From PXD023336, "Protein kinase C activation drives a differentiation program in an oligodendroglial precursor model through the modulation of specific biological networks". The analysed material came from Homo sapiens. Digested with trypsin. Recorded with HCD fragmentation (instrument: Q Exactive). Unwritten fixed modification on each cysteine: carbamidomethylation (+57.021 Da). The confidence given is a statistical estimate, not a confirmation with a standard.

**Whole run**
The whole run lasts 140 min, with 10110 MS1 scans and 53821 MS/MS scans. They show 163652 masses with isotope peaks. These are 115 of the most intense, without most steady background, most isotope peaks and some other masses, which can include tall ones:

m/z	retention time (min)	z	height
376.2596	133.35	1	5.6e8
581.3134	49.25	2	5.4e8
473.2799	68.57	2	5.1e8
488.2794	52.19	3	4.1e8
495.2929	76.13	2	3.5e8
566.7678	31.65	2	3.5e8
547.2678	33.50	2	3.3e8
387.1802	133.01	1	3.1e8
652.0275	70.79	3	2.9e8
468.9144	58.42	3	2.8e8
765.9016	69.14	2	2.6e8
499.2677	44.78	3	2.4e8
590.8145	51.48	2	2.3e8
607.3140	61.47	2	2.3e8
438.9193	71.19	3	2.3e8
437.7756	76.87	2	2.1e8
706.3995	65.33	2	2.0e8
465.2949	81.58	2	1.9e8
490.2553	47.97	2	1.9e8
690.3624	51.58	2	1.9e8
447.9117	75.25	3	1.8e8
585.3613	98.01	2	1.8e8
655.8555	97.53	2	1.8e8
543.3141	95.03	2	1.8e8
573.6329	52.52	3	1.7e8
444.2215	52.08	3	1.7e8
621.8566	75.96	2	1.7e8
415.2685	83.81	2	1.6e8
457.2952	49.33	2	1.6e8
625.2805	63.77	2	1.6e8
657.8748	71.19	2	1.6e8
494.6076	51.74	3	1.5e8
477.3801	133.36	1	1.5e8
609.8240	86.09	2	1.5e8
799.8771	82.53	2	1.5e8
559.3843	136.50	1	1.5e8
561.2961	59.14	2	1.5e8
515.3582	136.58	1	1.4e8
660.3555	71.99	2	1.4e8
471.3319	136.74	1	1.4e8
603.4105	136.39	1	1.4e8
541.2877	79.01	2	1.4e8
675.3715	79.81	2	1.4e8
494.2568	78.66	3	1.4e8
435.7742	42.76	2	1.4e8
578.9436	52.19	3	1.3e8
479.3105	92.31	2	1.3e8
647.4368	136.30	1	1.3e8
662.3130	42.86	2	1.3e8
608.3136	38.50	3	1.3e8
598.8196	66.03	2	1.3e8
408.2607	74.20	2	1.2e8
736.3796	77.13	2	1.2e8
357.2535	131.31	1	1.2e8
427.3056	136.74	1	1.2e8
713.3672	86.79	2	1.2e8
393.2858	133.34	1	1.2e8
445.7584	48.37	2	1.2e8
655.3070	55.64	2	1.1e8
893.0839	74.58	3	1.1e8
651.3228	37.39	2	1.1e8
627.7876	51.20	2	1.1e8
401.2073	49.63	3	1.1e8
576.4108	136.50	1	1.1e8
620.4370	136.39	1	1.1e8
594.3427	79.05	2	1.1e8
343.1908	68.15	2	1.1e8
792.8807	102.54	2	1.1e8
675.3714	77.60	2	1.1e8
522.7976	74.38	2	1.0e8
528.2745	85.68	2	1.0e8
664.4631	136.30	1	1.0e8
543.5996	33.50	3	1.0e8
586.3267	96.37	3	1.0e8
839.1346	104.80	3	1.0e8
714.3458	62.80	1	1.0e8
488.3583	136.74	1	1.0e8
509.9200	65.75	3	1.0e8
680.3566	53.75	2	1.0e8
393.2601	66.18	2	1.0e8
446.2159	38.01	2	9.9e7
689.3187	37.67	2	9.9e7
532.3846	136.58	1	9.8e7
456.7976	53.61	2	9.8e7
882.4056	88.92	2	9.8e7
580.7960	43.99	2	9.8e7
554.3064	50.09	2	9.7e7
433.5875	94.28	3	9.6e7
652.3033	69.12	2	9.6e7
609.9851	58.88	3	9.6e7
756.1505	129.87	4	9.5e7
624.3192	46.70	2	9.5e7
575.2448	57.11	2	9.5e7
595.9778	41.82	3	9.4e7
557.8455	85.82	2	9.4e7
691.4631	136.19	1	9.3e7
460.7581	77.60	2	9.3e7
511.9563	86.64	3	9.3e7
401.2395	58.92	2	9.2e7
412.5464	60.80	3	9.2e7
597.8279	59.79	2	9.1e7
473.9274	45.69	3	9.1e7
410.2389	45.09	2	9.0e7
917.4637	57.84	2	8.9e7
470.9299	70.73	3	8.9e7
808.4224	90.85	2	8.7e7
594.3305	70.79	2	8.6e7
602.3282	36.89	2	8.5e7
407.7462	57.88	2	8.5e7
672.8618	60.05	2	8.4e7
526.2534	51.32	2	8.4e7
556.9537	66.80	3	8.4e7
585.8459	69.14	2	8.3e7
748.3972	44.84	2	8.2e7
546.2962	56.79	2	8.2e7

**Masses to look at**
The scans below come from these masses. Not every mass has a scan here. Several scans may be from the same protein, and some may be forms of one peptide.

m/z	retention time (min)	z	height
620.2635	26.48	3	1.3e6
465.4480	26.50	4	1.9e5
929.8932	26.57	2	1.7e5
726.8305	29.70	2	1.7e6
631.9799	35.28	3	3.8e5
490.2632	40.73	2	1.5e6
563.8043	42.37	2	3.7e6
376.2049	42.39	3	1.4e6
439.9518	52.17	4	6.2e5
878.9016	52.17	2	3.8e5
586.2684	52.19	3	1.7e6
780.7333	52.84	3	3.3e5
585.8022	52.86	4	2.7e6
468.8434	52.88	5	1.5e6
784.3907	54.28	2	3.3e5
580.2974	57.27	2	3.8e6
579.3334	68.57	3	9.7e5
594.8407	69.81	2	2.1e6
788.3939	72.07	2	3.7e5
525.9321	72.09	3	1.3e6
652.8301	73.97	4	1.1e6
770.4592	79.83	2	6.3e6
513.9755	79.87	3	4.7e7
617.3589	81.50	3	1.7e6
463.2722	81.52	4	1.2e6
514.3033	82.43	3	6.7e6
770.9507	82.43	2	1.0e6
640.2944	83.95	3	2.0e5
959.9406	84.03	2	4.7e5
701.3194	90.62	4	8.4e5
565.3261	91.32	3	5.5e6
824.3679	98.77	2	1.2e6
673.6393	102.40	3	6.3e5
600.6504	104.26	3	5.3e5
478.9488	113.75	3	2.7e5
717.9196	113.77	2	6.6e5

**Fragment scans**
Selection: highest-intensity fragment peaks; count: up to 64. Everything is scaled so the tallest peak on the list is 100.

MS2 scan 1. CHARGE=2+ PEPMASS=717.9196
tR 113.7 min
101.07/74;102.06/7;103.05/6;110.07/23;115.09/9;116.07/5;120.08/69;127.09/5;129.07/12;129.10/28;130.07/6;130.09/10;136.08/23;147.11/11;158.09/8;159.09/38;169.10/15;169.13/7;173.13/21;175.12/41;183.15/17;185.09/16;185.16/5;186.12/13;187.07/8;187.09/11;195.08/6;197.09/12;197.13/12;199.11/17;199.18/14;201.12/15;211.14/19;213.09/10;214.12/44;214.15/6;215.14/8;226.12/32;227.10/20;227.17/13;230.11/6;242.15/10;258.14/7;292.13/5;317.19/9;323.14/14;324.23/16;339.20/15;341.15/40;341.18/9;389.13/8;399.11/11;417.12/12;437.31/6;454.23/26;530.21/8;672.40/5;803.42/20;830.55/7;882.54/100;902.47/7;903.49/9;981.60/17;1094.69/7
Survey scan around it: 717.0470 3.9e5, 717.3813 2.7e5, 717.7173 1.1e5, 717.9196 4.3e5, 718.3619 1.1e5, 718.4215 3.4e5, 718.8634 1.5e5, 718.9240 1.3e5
Assignments: {"y1": 175.12, "y3": 317.19, "y6": 672.40, "y8": 882.54, "y9": 981.60, "y10": 1094.69, "b2": 213.09, "b3": 341.15, "b4": 454.23, "y1-NH3": 158.09, "b2-H2O": 195.08, "b3-H2O": 323.14, "a2": 185.09, "int. PIL": 324.23, "int. PQL": 339.20, "int. PILI": 437.31, "imm. Q": 101.07, "imm. E": 102.06}
Proposed peptide: DPQLVPILIEAAR [very high]

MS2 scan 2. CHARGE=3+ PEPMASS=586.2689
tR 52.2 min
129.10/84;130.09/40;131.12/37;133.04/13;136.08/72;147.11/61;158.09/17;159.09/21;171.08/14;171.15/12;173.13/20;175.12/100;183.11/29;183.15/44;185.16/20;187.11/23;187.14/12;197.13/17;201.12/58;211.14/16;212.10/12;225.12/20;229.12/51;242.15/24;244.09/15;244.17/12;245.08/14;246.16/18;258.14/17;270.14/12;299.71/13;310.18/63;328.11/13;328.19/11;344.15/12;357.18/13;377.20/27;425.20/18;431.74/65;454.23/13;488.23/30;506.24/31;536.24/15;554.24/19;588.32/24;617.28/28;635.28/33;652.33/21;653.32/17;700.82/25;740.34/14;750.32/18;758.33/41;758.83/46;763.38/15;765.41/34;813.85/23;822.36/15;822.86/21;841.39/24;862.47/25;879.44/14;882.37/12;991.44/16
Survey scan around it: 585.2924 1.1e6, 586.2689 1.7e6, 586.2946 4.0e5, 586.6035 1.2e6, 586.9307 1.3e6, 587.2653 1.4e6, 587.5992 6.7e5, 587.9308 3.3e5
Assignments: {"y1": 175.12, "y2": 246.16, "y3": 377.20, "y4": 506.24, "y5": 635.28, "y6": 763.38, "y11²⁺": 700.82, "y12²⁺": 758.33, "y13²⁺": 822.36, "b2": 242.15, "b3": 357.18, "y1-NH3": 158.09, "y4-H2O": 488.23, "y5-H2O": 617.28, "y8-NH3": 991.44, "y13-NH3²⁺": 813.85, "b2-NH3": 225.12, "y12²⁺ iso1": 758.83, "y13²⁺ iso1": 822.86}
Proposed peptide: LQDEIQNMKEEMAR with a sodium ion in place of a proton (+21.982 Da); the site is not settled [high]

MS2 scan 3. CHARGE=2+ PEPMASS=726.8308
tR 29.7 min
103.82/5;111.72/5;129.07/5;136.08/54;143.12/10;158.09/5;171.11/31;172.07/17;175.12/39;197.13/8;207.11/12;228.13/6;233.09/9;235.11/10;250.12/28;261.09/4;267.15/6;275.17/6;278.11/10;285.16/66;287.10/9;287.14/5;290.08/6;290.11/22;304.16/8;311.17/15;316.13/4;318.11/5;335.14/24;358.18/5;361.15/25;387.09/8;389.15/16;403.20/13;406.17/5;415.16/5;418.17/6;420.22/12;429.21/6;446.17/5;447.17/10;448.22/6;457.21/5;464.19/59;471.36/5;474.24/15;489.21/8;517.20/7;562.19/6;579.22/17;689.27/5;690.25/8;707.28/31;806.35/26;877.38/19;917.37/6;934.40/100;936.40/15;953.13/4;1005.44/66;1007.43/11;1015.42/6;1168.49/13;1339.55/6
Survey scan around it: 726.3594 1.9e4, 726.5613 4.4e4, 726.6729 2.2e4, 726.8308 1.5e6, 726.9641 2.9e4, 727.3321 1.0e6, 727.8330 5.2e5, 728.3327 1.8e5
Assignments: {"y1": 175.12, "y2": 304.16, "y3": 464.19, "y4": 579.22, "y5": 707.28, "y6": 806.35, "y7": 877.38, "y8": 934.40, "y9": 1005.44, "y10": 1168.49, "b2": 171.11, "b3": 285.16, "b4": 448.22, "y1-NH3": 158.09, "y2-NH3": 287.14, "y3-NH3": 447.17, "y4-NH3": 562.19, "y5-H2O": 689.27, "y5-NH3": 690.25, "y8-NH3": 917.37, "b3-H2O": 267.15, "a2": 143.12, "a4": 420.22, "int. AG": 129.07, "int. GN": 172.07, "int. YA-CO": 207.11, "int. VQ": 228.13, "int. YA": 235.11, "int. NY-CO": 250.12, "int. NY": 278.11, "int. GNY": 335.14, "int. GNYA": 406.17, "imm. Y": 136.08}
Proposed peptide: LGNYAGAVQDCER [very high]

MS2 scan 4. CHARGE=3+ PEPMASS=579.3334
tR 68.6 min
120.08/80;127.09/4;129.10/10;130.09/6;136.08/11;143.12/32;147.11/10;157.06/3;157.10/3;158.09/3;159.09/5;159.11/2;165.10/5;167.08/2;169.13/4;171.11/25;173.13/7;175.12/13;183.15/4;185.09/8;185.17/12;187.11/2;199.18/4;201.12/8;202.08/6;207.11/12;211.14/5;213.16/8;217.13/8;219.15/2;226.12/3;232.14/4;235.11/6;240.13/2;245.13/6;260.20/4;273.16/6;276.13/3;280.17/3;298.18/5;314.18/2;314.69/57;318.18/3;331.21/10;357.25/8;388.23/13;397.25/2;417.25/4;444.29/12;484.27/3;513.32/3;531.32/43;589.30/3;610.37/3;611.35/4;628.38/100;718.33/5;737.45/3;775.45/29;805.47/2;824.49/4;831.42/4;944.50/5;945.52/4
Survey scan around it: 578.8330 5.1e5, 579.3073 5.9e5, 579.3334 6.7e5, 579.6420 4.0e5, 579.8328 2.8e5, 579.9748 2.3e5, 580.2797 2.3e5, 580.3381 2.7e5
Assignments: {"y1": 175.12, "y6²⁺": 331.21, "b5": 610.37, "y1-NH3": 158.09, "y2-NH3": 245.13, "y12-H2O²⁺": 611.35, "b2-H2O": 226.12}
Proposed peptide: KDRPLPPPSSLKASSR [low] or LGSLRLSLHSFRHGR [very low]

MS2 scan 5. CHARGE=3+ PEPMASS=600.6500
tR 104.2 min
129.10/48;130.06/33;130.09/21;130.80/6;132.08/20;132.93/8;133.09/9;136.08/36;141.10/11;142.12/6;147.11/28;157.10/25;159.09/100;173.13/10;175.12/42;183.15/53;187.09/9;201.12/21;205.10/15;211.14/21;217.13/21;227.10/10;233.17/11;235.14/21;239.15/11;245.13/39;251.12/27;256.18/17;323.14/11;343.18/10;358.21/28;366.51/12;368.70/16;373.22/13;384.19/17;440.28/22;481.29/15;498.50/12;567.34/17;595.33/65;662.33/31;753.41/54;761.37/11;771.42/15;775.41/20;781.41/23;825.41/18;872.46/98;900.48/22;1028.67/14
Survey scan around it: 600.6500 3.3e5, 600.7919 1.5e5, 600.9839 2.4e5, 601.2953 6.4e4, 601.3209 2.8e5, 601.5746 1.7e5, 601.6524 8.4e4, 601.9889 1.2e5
Assignments: {"y1": 175.12, "y5": 662.33, "y6": 775.41, "y7": 872.46, "b2": 256.18, "b4": 481.29, "b5": 595.33, "b6": 781.41, "y3-NH3": 384.19, "b2-NH3": 239.15, "a5": 567.34, "a6": 753.41, "int. FPI": 358.21, "imm. W": 159.09}
Proposed peptide: RVPQNWFPIFNPER [very high]

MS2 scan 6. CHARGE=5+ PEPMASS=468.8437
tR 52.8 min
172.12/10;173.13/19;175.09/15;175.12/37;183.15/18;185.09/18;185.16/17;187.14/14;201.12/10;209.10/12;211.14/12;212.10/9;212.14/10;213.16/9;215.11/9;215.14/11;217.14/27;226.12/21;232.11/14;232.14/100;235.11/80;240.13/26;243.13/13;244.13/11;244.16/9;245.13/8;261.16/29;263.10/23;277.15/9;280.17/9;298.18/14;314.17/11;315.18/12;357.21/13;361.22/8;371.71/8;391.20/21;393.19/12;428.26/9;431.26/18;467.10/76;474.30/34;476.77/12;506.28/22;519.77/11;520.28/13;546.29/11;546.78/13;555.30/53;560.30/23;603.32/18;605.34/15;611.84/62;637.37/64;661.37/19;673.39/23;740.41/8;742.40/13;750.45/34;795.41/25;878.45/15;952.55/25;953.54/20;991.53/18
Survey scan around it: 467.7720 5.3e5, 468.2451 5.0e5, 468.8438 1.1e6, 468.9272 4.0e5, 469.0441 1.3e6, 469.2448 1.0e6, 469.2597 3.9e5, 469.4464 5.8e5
Assignments: {"y1": 175.12, "y2": 232.14, "y7": 795.41, "y9²⁺": 519.77, "y10²⁺": 555.30, "y11²⁺": 611.84, "y12²⁺": 661.37, "y14²⁺": 740.41, "b3": 391.20, "y2-NH3": 215.11, "y10-H2O²⁺": 546.29, "y10-NH3²⁺": 546.78, "y11-NH3²⁺": 603.32, "int. ASR": 315.18, "int. VGTV": 357.21, "int. LASR": 428.26, "y9²⁺ iso1": 520.28}
Proposed peptide: FKDPNCVGTVLASRPHTLDGR [high]

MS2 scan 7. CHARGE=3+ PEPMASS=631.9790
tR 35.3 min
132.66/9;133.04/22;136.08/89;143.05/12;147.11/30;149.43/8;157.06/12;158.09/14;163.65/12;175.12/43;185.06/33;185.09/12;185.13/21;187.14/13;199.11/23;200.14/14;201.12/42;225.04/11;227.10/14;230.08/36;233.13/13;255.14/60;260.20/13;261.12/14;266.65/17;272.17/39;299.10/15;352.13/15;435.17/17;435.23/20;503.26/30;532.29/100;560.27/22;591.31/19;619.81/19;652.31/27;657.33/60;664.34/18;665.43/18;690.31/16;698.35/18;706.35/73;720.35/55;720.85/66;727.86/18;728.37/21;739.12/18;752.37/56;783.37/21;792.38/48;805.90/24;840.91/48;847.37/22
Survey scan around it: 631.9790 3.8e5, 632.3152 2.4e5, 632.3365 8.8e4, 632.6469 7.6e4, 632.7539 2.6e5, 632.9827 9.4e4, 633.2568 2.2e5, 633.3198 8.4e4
Assignments: {"y1": 175.12, "y5": 503.26, "y6": 560.27, "y7": 657.33, "y14²⁺": 727.86, "y15²⁺": 792.38, "y16²⁺": 840.91, "y1-NH3": 158.09, "imm. C(cam)": 133.04}
Proposed peptide: GGVPEEARPALCPGPSGSR [high]

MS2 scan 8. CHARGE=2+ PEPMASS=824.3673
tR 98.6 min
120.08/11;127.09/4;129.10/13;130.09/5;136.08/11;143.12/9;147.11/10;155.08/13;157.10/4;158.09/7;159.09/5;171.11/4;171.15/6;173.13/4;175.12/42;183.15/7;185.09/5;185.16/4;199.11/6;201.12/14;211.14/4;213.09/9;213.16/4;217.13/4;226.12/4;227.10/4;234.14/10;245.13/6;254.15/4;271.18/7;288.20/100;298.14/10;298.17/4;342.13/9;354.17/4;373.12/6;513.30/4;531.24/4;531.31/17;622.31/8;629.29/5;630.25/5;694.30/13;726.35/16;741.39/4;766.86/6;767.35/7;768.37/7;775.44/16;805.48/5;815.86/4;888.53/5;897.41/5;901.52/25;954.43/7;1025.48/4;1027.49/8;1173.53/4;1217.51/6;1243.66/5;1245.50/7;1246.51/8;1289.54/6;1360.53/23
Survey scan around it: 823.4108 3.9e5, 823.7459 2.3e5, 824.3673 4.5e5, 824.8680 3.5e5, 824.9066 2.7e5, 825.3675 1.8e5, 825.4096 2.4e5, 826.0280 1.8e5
Assignments: {"y1": 175.12, "y2": 288.20, "y6": 768.37, "y7": 897.41, "y8": 954.43, "b6": 694.30, "b11": 1245.50, "b12": 1360.53, "y1-NH3": 158.09, "y2-NH3": 271.18, "a11": 1217.51, "p-NH3²⁺": 815.86, "imm. F": 120.08, "b11 iso1": 1246.51}
Proposed peptide: DSLLQDGEFSMDLR plus a sodium ion in place of a proton (+21.982 Da), site not determined [very low]

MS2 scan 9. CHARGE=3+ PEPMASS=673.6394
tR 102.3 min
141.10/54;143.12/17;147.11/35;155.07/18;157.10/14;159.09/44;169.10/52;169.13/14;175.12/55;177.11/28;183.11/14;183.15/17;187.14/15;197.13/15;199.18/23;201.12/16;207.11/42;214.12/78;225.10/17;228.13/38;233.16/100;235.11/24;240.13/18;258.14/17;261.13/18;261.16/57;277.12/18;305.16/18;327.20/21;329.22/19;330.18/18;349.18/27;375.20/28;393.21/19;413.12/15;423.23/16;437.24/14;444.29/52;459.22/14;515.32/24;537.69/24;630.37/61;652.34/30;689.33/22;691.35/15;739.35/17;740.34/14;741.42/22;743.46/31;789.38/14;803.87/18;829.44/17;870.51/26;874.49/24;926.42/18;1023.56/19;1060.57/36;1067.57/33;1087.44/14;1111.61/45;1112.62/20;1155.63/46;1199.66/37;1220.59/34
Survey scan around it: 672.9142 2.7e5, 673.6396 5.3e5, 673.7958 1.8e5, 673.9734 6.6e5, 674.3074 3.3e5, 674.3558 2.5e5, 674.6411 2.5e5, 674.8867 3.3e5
Assignments: {"y1": 175.12, "y4": 444.29, "y5": 630.37, "y6": 743.46, "y7": 874.49, "y9": 1060.57, "y10": 1220.59, "b2": 169.10, "b3": 240.13, "a2": 141.10, "int. CDH": 413.12, "imm. W": 159.09}
Proposed peptide: APAFCDHCGEMLWGLVR [very high]

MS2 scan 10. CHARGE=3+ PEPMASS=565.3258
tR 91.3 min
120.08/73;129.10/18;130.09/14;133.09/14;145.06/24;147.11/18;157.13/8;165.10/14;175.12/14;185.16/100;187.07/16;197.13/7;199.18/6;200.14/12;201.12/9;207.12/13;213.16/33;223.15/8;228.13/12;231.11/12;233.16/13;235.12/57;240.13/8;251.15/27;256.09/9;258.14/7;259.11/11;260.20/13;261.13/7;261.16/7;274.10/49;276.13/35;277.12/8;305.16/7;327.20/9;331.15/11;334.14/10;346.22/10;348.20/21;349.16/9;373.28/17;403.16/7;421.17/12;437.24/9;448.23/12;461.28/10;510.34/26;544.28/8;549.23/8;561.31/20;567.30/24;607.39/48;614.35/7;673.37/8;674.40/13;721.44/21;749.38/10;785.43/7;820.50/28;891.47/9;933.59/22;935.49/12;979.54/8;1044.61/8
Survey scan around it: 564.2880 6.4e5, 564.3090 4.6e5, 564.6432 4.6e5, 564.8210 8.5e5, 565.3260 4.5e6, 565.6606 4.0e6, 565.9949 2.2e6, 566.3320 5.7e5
Assignments: {"y1": 147.11, "y2": 260.20, "y3": 373.28, "y4": 510.34, "y5": 607.39, "y6": 721.44, "y7": 820.50, "y8": 933.59, "b2": 213.16, "y1-H2O": 129.10, "y1-NH3": 130.09, "y9-NH3": 1044.61, "a2": 185.16, "int. LSG-H2O": 240.13, "int. SGE-H2O": 256.09, "int. LSG": 258.14, "int. SGE": 274.10, "int. IVN": 327.20, "int. GEF": 334.14, "int. PHL": 348.20, "int. NPH": 349.16, "int. VNPH": 448.23, "int. PHLL": 461.28, "imm. F": 120.08}
Proposed peptide: VLSGEFQIVNPHLLK [very high]

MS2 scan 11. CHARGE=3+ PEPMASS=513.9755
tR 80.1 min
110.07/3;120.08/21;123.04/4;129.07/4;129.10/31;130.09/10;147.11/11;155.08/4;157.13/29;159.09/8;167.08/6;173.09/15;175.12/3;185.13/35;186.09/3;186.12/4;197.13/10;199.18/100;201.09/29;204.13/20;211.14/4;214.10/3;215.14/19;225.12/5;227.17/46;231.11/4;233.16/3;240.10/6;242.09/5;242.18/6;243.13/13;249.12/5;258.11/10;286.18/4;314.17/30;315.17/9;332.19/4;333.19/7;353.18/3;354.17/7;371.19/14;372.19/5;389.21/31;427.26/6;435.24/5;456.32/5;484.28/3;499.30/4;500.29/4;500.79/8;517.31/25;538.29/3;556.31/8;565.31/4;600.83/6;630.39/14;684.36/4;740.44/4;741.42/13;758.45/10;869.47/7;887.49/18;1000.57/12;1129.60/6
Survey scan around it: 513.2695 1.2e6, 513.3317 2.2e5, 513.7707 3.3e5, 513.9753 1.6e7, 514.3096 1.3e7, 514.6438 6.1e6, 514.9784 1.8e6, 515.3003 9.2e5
Assignments: {"y1": 147.11, "y2": 204.13, "y3": 332.19, "y4": 389.21, "y5": 517.31, "y6": 630.39, "y7": 758.45, "y8": 887.49, "y9": 1000.57, "y9²⁺": 500.79, "y10²⁺": 565.31, "y11²⁺": 600.83, "b2": 227.17, "y1-H2O": 129.10, "y1-NH3": 130.09, "y2-H2O": 186.12, "y3-NH3": 315.17, "y4-NH3": 372.19, "y7-NH3": 741.42, "y8-H2O": 869.47, "y8-H2O²⁺": 435.24, "y10-H2O²⁺": 556.31, "a2": 199.18, "int. LA-CO": 157.13, "int. AE-CO": 173.09, "int. LA": 185.13, "int. GQ": 186.09, "int. AE": 201.09, "int. EL-CO": 215.14, "int. EL-H2O": 225.12, "int. EQ-H2O": 240.10, "int. LK": 242.18, "int. EL": 243.13, "int. EQ": 258.11, "int. LAE": 314.17, "int. LEQ-H2O": 353.18, "int. LEQ": 371.19, "int. LEQL": 484.28}
Proposed peptide: ILLAELEQLKGQGK [very high]

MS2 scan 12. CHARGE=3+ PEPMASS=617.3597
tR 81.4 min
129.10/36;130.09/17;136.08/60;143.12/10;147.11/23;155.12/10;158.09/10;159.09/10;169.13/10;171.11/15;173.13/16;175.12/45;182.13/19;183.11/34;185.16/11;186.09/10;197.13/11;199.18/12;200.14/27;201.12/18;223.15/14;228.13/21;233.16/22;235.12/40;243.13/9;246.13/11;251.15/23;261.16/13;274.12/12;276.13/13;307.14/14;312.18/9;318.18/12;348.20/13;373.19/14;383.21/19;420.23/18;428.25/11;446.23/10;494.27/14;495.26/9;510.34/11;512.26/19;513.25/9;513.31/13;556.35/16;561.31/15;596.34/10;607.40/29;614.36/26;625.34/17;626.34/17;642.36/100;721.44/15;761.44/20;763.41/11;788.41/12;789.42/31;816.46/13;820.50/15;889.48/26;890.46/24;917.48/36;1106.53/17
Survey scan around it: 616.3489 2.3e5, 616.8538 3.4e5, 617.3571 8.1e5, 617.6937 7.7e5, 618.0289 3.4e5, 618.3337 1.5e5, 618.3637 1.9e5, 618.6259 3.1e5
Compared with scan 10, this peptide measures about 156.10 Da heavier. Recurring here: scan 10's y1, y4, y5, y6 and y7.
Assignments: {"y1": 147.11, "y4": 510.34, "y5": 607.40, "y6": 721.44, "y7": 820.50, "b5": 513.31, "b6": 642.36, "b7": 789.42, "b8": 917.48, "y1-H2O": 129.10, "y1-NH3": 130.09, "y10-NH3²⁺": 596.34, "a6": 614.36, "a7": 761.44, "int. PHL": 348.20}
Proposed peptide: RVLSGEFQIVNPHLLK [very high]

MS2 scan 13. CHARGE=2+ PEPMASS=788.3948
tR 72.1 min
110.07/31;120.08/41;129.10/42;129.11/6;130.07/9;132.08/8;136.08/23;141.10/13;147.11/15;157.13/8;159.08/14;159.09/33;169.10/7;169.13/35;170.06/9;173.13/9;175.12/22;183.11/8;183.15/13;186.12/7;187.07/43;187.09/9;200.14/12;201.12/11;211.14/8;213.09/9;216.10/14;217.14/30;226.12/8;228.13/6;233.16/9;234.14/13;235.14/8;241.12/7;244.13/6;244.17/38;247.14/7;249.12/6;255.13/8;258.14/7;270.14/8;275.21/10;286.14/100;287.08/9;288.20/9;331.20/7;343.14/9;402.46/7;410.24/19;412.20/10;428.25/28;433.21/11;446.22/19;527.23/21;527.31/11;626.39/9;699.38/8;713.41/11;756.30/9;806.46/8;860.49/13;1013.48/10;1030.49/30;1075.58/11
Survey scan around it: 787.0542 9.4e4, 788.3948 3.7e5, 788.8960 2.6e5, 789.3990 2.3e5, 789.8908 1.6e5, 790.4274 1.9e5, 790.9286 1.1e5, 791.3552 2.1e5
Assignments: {"y1": 147.11, "y2": 275.21, "y9": 1030.49, "b2": 187.07, "b3": 286.14, "b4": 433.21, "y1-H2O": 129.10, "y9-NH3": 1013.48, "a2": 159.08, "a3": 258.14, "int. PAG": 226.12, "int. PAGW": 412.20, "int. PAGWD": 527.23, "imm. F": 120.08, "imm. W": 159.09}
Proposed peptide: DAVFIPAGWDNDKK [high]

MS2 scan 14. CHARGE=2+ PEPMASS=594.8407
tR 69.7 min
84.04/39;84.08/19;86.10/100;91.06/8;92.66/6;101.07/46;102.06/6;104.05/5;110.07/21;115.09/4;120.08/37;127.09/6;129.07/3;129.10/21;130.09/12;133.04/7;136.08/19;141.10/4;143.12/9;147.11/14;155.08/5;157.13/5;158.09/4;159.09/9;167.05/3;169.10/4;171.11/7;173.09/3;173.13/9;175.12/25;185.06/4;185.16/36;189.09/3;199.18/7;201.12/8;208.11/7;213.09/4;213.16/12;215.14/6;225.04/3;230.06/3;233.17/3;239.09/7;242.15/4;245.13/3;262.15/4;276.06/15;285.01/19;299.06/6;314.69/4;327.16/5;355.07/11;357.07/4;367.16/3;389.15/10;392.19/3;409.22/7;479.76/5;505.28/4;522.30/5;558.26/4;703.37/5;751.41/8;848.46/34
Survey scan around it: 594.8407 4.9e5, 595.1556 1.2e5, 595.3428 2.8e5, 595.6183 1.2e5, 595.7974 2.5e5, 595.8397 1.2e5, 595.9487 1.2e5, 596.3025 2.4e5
Assignments: {"y1": 175.12, "y2": 262.15, "y3": 409.22, "y4": 522.30, "y7": 751.41, "y8": 848.46, "b2": 213.16, "y1-NH3": 158.09, "y2-NH3": 245.13, "y3-NH3": 392.19, "y4-NH3": 505.28, "y9-H2O²⁺": 479.76, "a2": 185.16, "int. PGTA": 327.16, "imm. Q-NH3": 84.04, "imm. L/I": 86.10, "imm. Q": 101.07, "imm. F": 120.08}
Proposed peptide: VLQPGTALFSR [very high]

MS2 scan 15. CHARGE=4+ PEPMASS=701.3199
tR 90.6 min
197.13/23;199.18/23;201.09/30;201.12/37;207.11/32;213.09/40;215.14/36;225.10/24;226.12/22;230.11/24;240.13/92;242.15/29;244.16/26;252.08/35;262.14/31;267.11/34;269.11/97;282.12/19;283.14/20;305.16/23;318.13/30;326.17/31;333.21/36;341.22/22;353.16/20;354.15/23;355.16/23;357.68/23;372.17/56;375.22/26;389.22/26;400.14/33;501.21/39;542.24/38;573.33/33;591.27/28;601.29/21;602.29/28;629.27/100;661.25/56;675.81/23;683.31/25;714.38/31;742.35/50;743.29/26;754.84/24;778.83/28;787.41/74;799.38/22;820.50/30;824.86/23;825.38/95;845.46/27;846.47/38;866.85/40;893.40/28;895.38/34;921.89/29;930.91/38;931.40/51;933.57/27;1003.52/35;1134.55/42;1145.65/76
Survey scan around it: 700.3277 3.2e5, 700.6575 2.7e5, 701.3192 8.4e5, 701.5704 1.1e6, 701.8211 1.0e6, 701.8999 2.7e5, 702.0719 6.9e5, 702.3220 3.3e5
Assignments: {"y7": 787.41, "y15²⁺": 895.38, "y16²⁺": 930.91, "b3": 372.17, "b4": 501.21, "b5": 629.27, "b6": 742.35, "b13²⁺": 754.84, "y5-NH3": 602.29, "y16-H2O²⁺": 921.89, "b3-H2O": 354.15, "b7-H2O": 825.38, "a2": 207.11, "int. PAN": 283.14, "int. PANQM": 542.24}
Proposed peptide: AYHEQLTVAEITNACFEPANQMVK with a calcium ion in place of two protons (+37.947 Da) (unlocalised) [low]

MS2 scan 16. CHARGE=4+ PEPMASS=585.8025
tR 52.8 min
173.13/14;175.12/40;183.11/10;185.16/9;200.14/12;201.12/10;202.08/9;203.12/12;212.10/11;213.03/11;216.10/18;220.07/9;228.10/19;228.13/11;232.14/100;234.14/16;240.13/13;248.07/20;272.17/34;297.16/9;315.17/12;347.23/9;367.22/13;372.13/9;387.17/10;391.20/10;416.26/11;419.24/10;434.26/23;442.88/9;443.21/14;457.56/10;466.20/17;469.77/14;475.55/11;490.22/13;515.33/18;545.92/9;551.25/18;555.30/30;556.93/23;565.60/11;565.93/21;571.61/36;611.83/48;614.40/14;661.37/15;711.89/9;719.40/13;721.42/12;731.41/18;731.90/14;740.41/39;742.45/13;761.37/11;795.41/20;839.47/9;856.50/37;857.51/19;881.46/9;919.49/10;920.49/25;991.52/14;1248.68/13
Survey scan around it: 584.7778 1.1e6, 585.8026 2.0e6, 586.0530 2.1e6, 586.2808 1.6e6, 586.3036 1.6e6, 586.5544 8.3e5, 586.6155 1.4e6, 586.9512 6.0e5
Same neutral mass as scan 6, in a different charge state and at about the same time. Shared peaks include scan 6's b3, y1, y2, y7, y10²⁺, y11²⁺, y12²⁺ and y14²⁺.
Assignments: {"y1": 175.12, "y2": 232.14, "y7": 795.41, "y10²⁺": 555.30, "y11²⁺": 611.83, "y12²⁺": 661.37, "y13²⁺": 711.89, "y14²⁺": 740.41, "b3": 391.20, "y14-H2O²⁺": 731.41, "y14-NH3²⁺": 731.90, "b10-NH3²⁺": 551.25, "int. PNC": 372.13}
Proposed peptide: FKDPNCVGTVLASRPHTLDGR [high]

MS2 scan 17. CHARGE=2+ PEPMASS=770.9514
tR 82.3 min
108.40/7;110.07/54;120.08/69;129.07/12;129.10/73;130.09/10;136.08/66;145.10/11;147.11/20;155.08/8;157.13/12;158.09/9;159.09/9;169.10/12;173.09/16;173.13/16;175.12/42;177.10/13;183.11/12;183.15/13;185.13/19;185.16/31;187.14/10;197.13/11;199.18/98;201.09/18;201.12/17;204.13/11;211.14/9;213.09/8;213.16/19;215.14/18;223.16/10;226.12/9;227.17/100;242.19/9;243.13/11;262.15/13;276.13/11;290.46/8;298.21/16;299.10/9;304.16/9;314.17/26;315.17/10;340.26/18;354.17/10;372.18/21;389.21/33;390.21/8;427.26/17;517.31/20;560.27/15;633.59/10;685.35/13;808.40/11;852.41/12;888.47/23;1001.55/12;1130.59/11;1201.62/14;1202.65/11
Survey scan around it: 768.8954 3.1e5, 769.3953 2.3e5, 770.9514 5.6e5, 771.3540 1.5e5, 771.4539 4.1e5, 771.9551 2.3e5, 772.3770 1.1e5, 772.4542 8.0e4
Compared with scan 11, the neutral mass is about 0.98 Da heavier. The peaks in common include scan 11's b2, y1, y2, y4 and y5. Shifted by that mass: that scan's y8 to 888.47, y9 to 1001.55.
Assignments: {"y1": 147.11, "y2": 204.13, "y4": 389.21, "y5": 517.31, "y8": 888.47, "y9": 1001.55, "y10": 1130.59, "y11": 1201.62, "b2": 227.17, "b3": 340.26, "y1-H2O": 129.10, "y1-NH3": 130.09, "y3-NH3": 315.17, "a2": 199.18, "int. LLA": 298.21, "int. LAE": 314.17, "int. ELE": 372.18}
Proposed peptide: ILLAELEQ[Deamidated]LKGQGK [high]

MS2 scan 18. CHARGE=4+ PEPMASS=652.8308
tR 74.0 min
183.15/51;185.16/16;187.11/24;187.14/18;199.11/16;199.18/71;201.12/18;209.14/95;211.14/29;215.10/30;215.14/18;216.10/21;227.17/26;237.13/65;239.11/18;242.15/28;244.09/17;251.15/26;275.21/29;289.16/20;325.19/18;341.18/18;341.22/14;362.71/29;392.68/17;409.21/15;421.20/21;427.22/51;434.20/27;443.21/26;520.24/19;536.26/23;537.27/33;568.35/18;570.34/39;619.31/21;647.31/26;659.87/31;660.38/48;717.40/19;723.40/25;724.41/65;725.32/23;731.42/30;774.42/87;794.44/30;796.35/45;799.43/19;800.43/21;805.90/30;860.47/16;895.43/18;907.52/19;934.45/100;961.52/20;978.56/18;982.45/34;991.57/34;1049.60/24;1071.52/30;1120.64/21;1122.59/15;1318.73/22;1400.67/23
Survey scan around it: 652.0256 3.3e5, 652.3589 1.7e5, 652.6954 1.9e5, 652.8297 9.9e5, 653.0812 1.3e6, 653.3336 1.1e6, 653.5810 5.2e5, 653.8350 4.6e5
Assignments: {"y14²⁺": 805.90, "y4-NH3": 443.21, "a2": 199.11}
Proposed peptide: EPAVSEPMRDQVARTHLTEDTPK with an M+1 precursor [low]

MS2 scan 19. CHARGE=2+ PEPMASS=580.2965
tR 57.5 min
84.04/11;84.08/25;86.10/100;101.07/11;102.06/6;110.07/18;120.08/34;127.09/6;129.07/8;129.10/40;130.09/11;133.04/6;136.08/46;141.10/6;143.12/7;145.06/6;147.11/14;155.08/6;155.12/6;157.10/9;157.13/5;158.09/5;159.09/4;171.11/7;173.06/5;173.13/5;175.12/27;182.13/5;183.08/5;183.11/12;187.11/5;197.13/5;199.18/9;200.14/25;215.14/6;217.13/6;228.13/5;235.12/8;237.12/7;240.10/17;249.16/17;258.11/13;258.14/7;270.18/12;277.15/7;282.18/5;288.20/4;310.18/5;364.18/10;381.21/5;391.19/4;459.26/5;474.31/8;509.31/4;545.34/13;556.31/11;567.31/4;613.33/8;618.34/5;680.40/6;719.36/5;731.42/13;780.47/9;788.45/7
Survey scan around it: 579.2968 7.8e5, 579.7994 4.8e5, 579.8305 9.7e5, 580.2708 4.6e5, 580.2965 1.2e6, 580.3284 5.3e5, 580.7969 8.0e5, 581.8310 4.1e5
Assignments: none
Proposed peptide: unidentified

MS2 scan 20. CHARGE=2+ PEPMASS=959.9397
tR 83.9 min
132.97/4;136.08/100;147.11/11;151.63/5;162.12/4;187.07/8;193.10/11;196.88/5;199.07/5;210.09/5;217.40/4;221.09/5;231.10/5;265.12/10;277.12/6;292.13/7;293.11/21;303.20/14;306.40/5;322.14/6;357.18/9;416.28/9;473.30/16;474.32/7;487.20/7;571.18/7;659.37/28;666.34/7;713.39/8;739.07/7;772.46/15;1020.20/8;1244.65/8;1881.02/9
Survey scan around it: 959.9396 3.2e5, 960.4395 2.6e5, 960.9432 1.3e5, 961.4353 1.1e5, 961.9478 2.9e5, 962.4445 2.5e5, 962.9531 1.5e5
Assignments: {"y1": 147.11, "y3": 303.20, "y4": 416.28, "y5": 473.30, "y7": 659.37, "y8": 772.46, "b3": 322.14, "int. GE": 187.07, "int. YE-CO": 265.12, "int. YE": 293.11, "int. LGEG": 357.18, "imm. Y": 136.08}
Proposed peptide: TGYESGEYEMLGEGLGVK [high]

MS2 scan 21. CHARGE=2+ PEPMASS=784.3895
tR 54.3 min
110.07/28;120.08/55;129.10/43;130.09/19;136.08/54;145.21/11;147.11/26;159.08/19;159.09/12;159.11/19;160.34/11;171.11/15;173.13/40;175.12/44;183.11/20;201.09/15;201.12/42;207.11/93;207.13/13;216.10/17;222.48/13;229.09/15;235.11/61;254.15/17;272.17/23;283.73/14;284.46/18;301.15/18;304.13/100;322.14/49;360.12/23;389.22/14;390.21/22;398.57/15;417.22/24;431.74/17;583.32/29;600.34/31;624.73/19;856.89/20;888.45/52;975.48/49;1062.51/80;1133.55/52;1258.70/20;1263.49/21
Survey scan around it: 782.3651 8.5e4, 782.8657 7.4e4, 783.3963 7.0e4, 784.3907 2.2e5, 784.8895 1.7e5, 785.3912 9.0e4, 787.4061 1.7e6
Assignments: {"y1": 175.12, "y3": 390.21, "y5": 600.34, "y8": 888.45, "y9": 975.48, "y10": 1062.51, "y11": 1133.55, "b2": 235.11, "b3": 322.14, "y5-NH3": 583.32, "b3-H2O": 304.13, "b4-H2O": 417.22, "a2": 207.11, "int. AS": 159.08, "int. SL-CO": 173.13, "int. SL-H2O": 183.11, "int. SL": 201.12, "int. SQ": 216.10, "imm. F": 120.08}
Proposed peptide: SFSLASSSNSPISQR [very high]

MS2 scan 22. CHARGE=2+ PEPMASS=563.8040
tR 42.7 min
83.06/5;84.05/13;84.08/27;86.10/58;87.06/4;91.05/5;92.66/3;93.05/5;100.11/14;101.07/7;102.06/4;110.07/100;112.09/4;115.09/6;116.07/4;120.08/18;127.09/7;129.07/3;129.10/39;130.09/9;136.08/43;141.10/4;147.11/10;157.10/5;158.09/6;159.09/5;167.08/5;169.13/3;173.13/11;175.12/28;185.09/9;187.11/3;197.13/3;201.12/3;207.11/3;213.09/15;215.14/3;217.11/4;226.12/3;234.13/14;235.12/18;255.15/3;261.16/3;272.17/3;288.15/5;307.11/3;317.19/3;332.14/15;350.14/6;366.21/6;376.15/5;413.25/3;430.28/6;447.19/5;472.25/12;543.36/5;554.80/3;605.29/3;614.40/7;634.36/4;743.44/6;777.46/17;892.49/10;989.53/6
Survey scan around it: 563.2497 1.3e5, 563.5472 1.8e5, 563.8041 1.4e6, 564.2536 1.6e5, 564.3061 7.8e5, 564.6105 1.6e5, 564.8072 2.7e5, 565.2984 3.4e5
Assignments: {"y1": 175.12, "y3": 317.19, "y4": 430.28, "y5": 543.36, "y6": 614.40, "y7": 777.46, "y8": 892.49, "y9": 989.53, "b2": 235.12, "y1-NH3": 158.09, "y4-NH3": 413.25, "b2-H2O": 217.11, "b3-H2O": 332.14, "p-H2O²⁺": 554.80, "int. PD-CO": 185.09, "int. PD": 213.09, "int. DYA": 350.14, "int. PDY": 376.15, "int. PDYA": 447.19, "imm. L/I": 86.10, "imm. H": 110.07, "imm. R-NH3": 112.09, "imm. Y": 136.08}
Proposed peptide: HPDYAILAAR [very high]

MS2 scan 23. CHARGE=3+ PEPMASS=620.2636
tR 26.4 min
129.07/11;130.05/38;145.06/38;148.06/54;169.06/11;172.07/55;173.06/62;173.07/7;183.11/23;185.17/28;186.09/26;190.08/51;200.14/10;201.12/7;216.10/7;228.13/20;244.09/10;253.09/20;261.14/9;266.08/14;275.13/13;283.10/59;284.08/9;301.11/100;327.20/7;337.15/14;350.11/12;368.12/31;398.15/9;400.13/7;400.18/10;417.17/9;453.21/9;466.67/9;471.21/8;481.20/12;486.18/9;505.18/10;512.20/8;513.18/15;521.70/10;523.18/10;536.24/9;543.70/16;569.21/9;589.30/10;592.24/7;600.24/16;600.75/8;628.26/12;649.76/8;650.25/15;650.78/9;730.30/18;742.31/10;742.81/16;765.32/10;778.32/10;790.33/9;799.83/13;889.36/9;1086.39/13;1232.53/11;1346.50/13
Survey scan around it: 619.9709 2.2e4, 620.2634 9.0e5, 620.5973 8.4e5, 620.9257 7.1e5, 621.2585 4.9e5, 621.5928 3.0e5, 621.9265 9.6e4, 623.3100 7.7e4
Assignments: {"y1": 148.06, "y2": 261.14, "y3": 398.15, "y4": 513.18, "y5": 650.25, "y11": 1346.50, "y12²⁺": 730.30, "b2": 173.06, "b3": 301.11, "b4": 400.18, "b14²⁺": 799.83, "y1-H2O": 130.05, "y9-NH3²⁺": 543.70, "b3-H2O": 283.10, "b3-NH3": 284.08, "a2": 145.06, "int. GQ": 186.09, "int. QV-CO": 200.14, "int. SQ": 216.10, "int. QV": 228.13, "int. NE": 244.09, "int. HD": 253.09, "int. HH": 275.13, "int. VIN": 327.20}
Proposed peptide: DGQVINETSQHHDDLE with a sodium ion in place of a proton (+21.982 Da) (unlocalised) [high]

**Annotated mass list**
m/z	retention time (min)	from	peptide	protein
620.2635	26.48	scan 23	DGQVINETSQHHDDLE with a sodium ion in place of a proton (+21.982 Da); the site is not settled	VIM
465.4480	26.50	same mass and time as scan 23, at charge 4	DGQVINETSQHHDDLE with a sodium ion in place of a proton (+21.982 Da) (unlocalised)	VIM
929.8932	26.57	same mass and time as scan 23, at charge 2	DGQVINETSQHHDDLE + a sodium ion in place of a proton (+21.982 Da) (site open)	VIM
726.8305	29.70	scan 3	LGNYAGAVQDCER	SGTA
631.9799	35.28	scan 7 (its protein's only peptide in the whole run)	GGVPEEARPALCPGPSGSR	DCAF15 (rests on one peptide)
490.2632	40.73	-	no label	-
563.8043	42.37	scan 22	HPDYAILAAR	RRM1
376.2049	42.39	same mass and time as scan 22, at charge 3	HPDYAILAAR	RRM1
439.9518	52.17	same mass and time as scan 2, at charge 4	LQDEIQNMKEEMAR, carrying a sodium ion in place of a proton (+21.982 Da) at an undetermined site	VIM
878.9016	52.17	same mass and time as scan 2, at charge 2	LQDEIQNMKEEMAR with a sodium ion in place of a proton (+21.982 Da); the site is not settled	VIM
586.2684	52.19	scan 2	LQDEIQNMKEEMAR + a sodium ion in place of a proton (+21.982 Da) (site open)	VIM
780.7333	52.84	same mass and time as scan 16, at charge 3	FKDPNCVGTVLASRPHTLDGR	DAZAP1
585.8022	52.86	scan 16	FKDPNCVGTVLASRPHTLDGR	DAZAP1
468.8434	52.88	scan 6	FKDPNCVGTVLASRPHTLDGR	DAZAP1
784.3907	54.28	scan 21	SFSLASSSNSPISQR	OSBPL11
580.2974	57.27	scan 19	no label	-
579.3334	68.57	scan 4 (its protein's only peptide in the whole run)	KDRPLPPPSSLKASSR (only a guess)	RIPOR3, if the peptide is right (rests on one peptide)
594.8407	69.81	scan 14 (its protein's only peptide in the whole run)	VLQPGTALFSR	RABIF (rests on one peptide)
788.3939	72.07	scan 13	DAVFIPAGWDNDKK	DYNC1LI1
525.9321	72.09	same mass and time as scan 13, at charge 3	DAVFIPAGWDNDKK	DYNC1LI1
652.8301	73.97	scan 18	EPAVSEPMRDQVARTHLTEDTPK with an M+1 precursor (uncertain)	NSDHL, if the peptide is right
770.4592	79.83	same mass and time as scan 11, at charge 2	ILLAELEQLKGQGK	VIM
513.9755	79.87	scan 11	ILLAELEQLKGQGK	VIM
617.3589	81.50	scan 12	RVLSGEFQIVNPHLLK	RRM1
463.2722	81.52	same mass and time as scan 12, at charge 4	RVLSGEFQIVNPHLLK	RRM1
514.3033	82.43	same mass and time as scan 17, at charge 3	ILLAELEQ[Deamidated]LKGQGK	VIM
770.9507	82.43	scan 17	ILLAELEQ[Deamidated]LKGQGK	VIM
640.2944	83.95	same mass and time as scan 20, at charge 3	TGYESGEYEMLGEGLGVK	DCTN2
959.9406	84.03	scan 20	TGYESGEYEMLGEGLGVK	DCTN2
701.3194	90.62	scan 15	AYHEQLTVAEITNACFEPANQMVK + a calcium ion in place of two protons (+37.947 Da) (site open) (only a guess)	TUBA1C, if the peptide is right
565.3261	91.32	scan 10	VLSGEFQIVNPHLLK	RRM1
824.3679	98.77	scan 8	DSLLQDGEFSMDLR, carrying a sodium ion in place of a proton (+21.982 Da) at an undetermined site (only a guess)	PFN1, if the peptide is right
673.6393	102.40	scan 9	APAFCDHCGEMLWGLVR	PRKD1
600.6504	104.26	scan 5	RVPQNWFPIFNPER	MGME1
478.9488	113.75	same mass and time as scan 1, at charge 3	DPQLVPILIEAAR	NSDHL
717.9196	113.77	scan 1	DPQLVPILIEAAR	NSDHL

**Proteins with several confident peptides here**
- Scans 2, 11, 17 and 23: 3 peptides of Vimentin (VIM, P08670). These scans cover residues 130-143, 365-378 and 451-466 of its 466 residues.
- Scans 10, 12 and 22: 3 peptides of Ribonucleoside-diphosphate reductase large subunit (RRM1, P23921). These scans cover residues 71-80 and 628-643 of its 792 residues.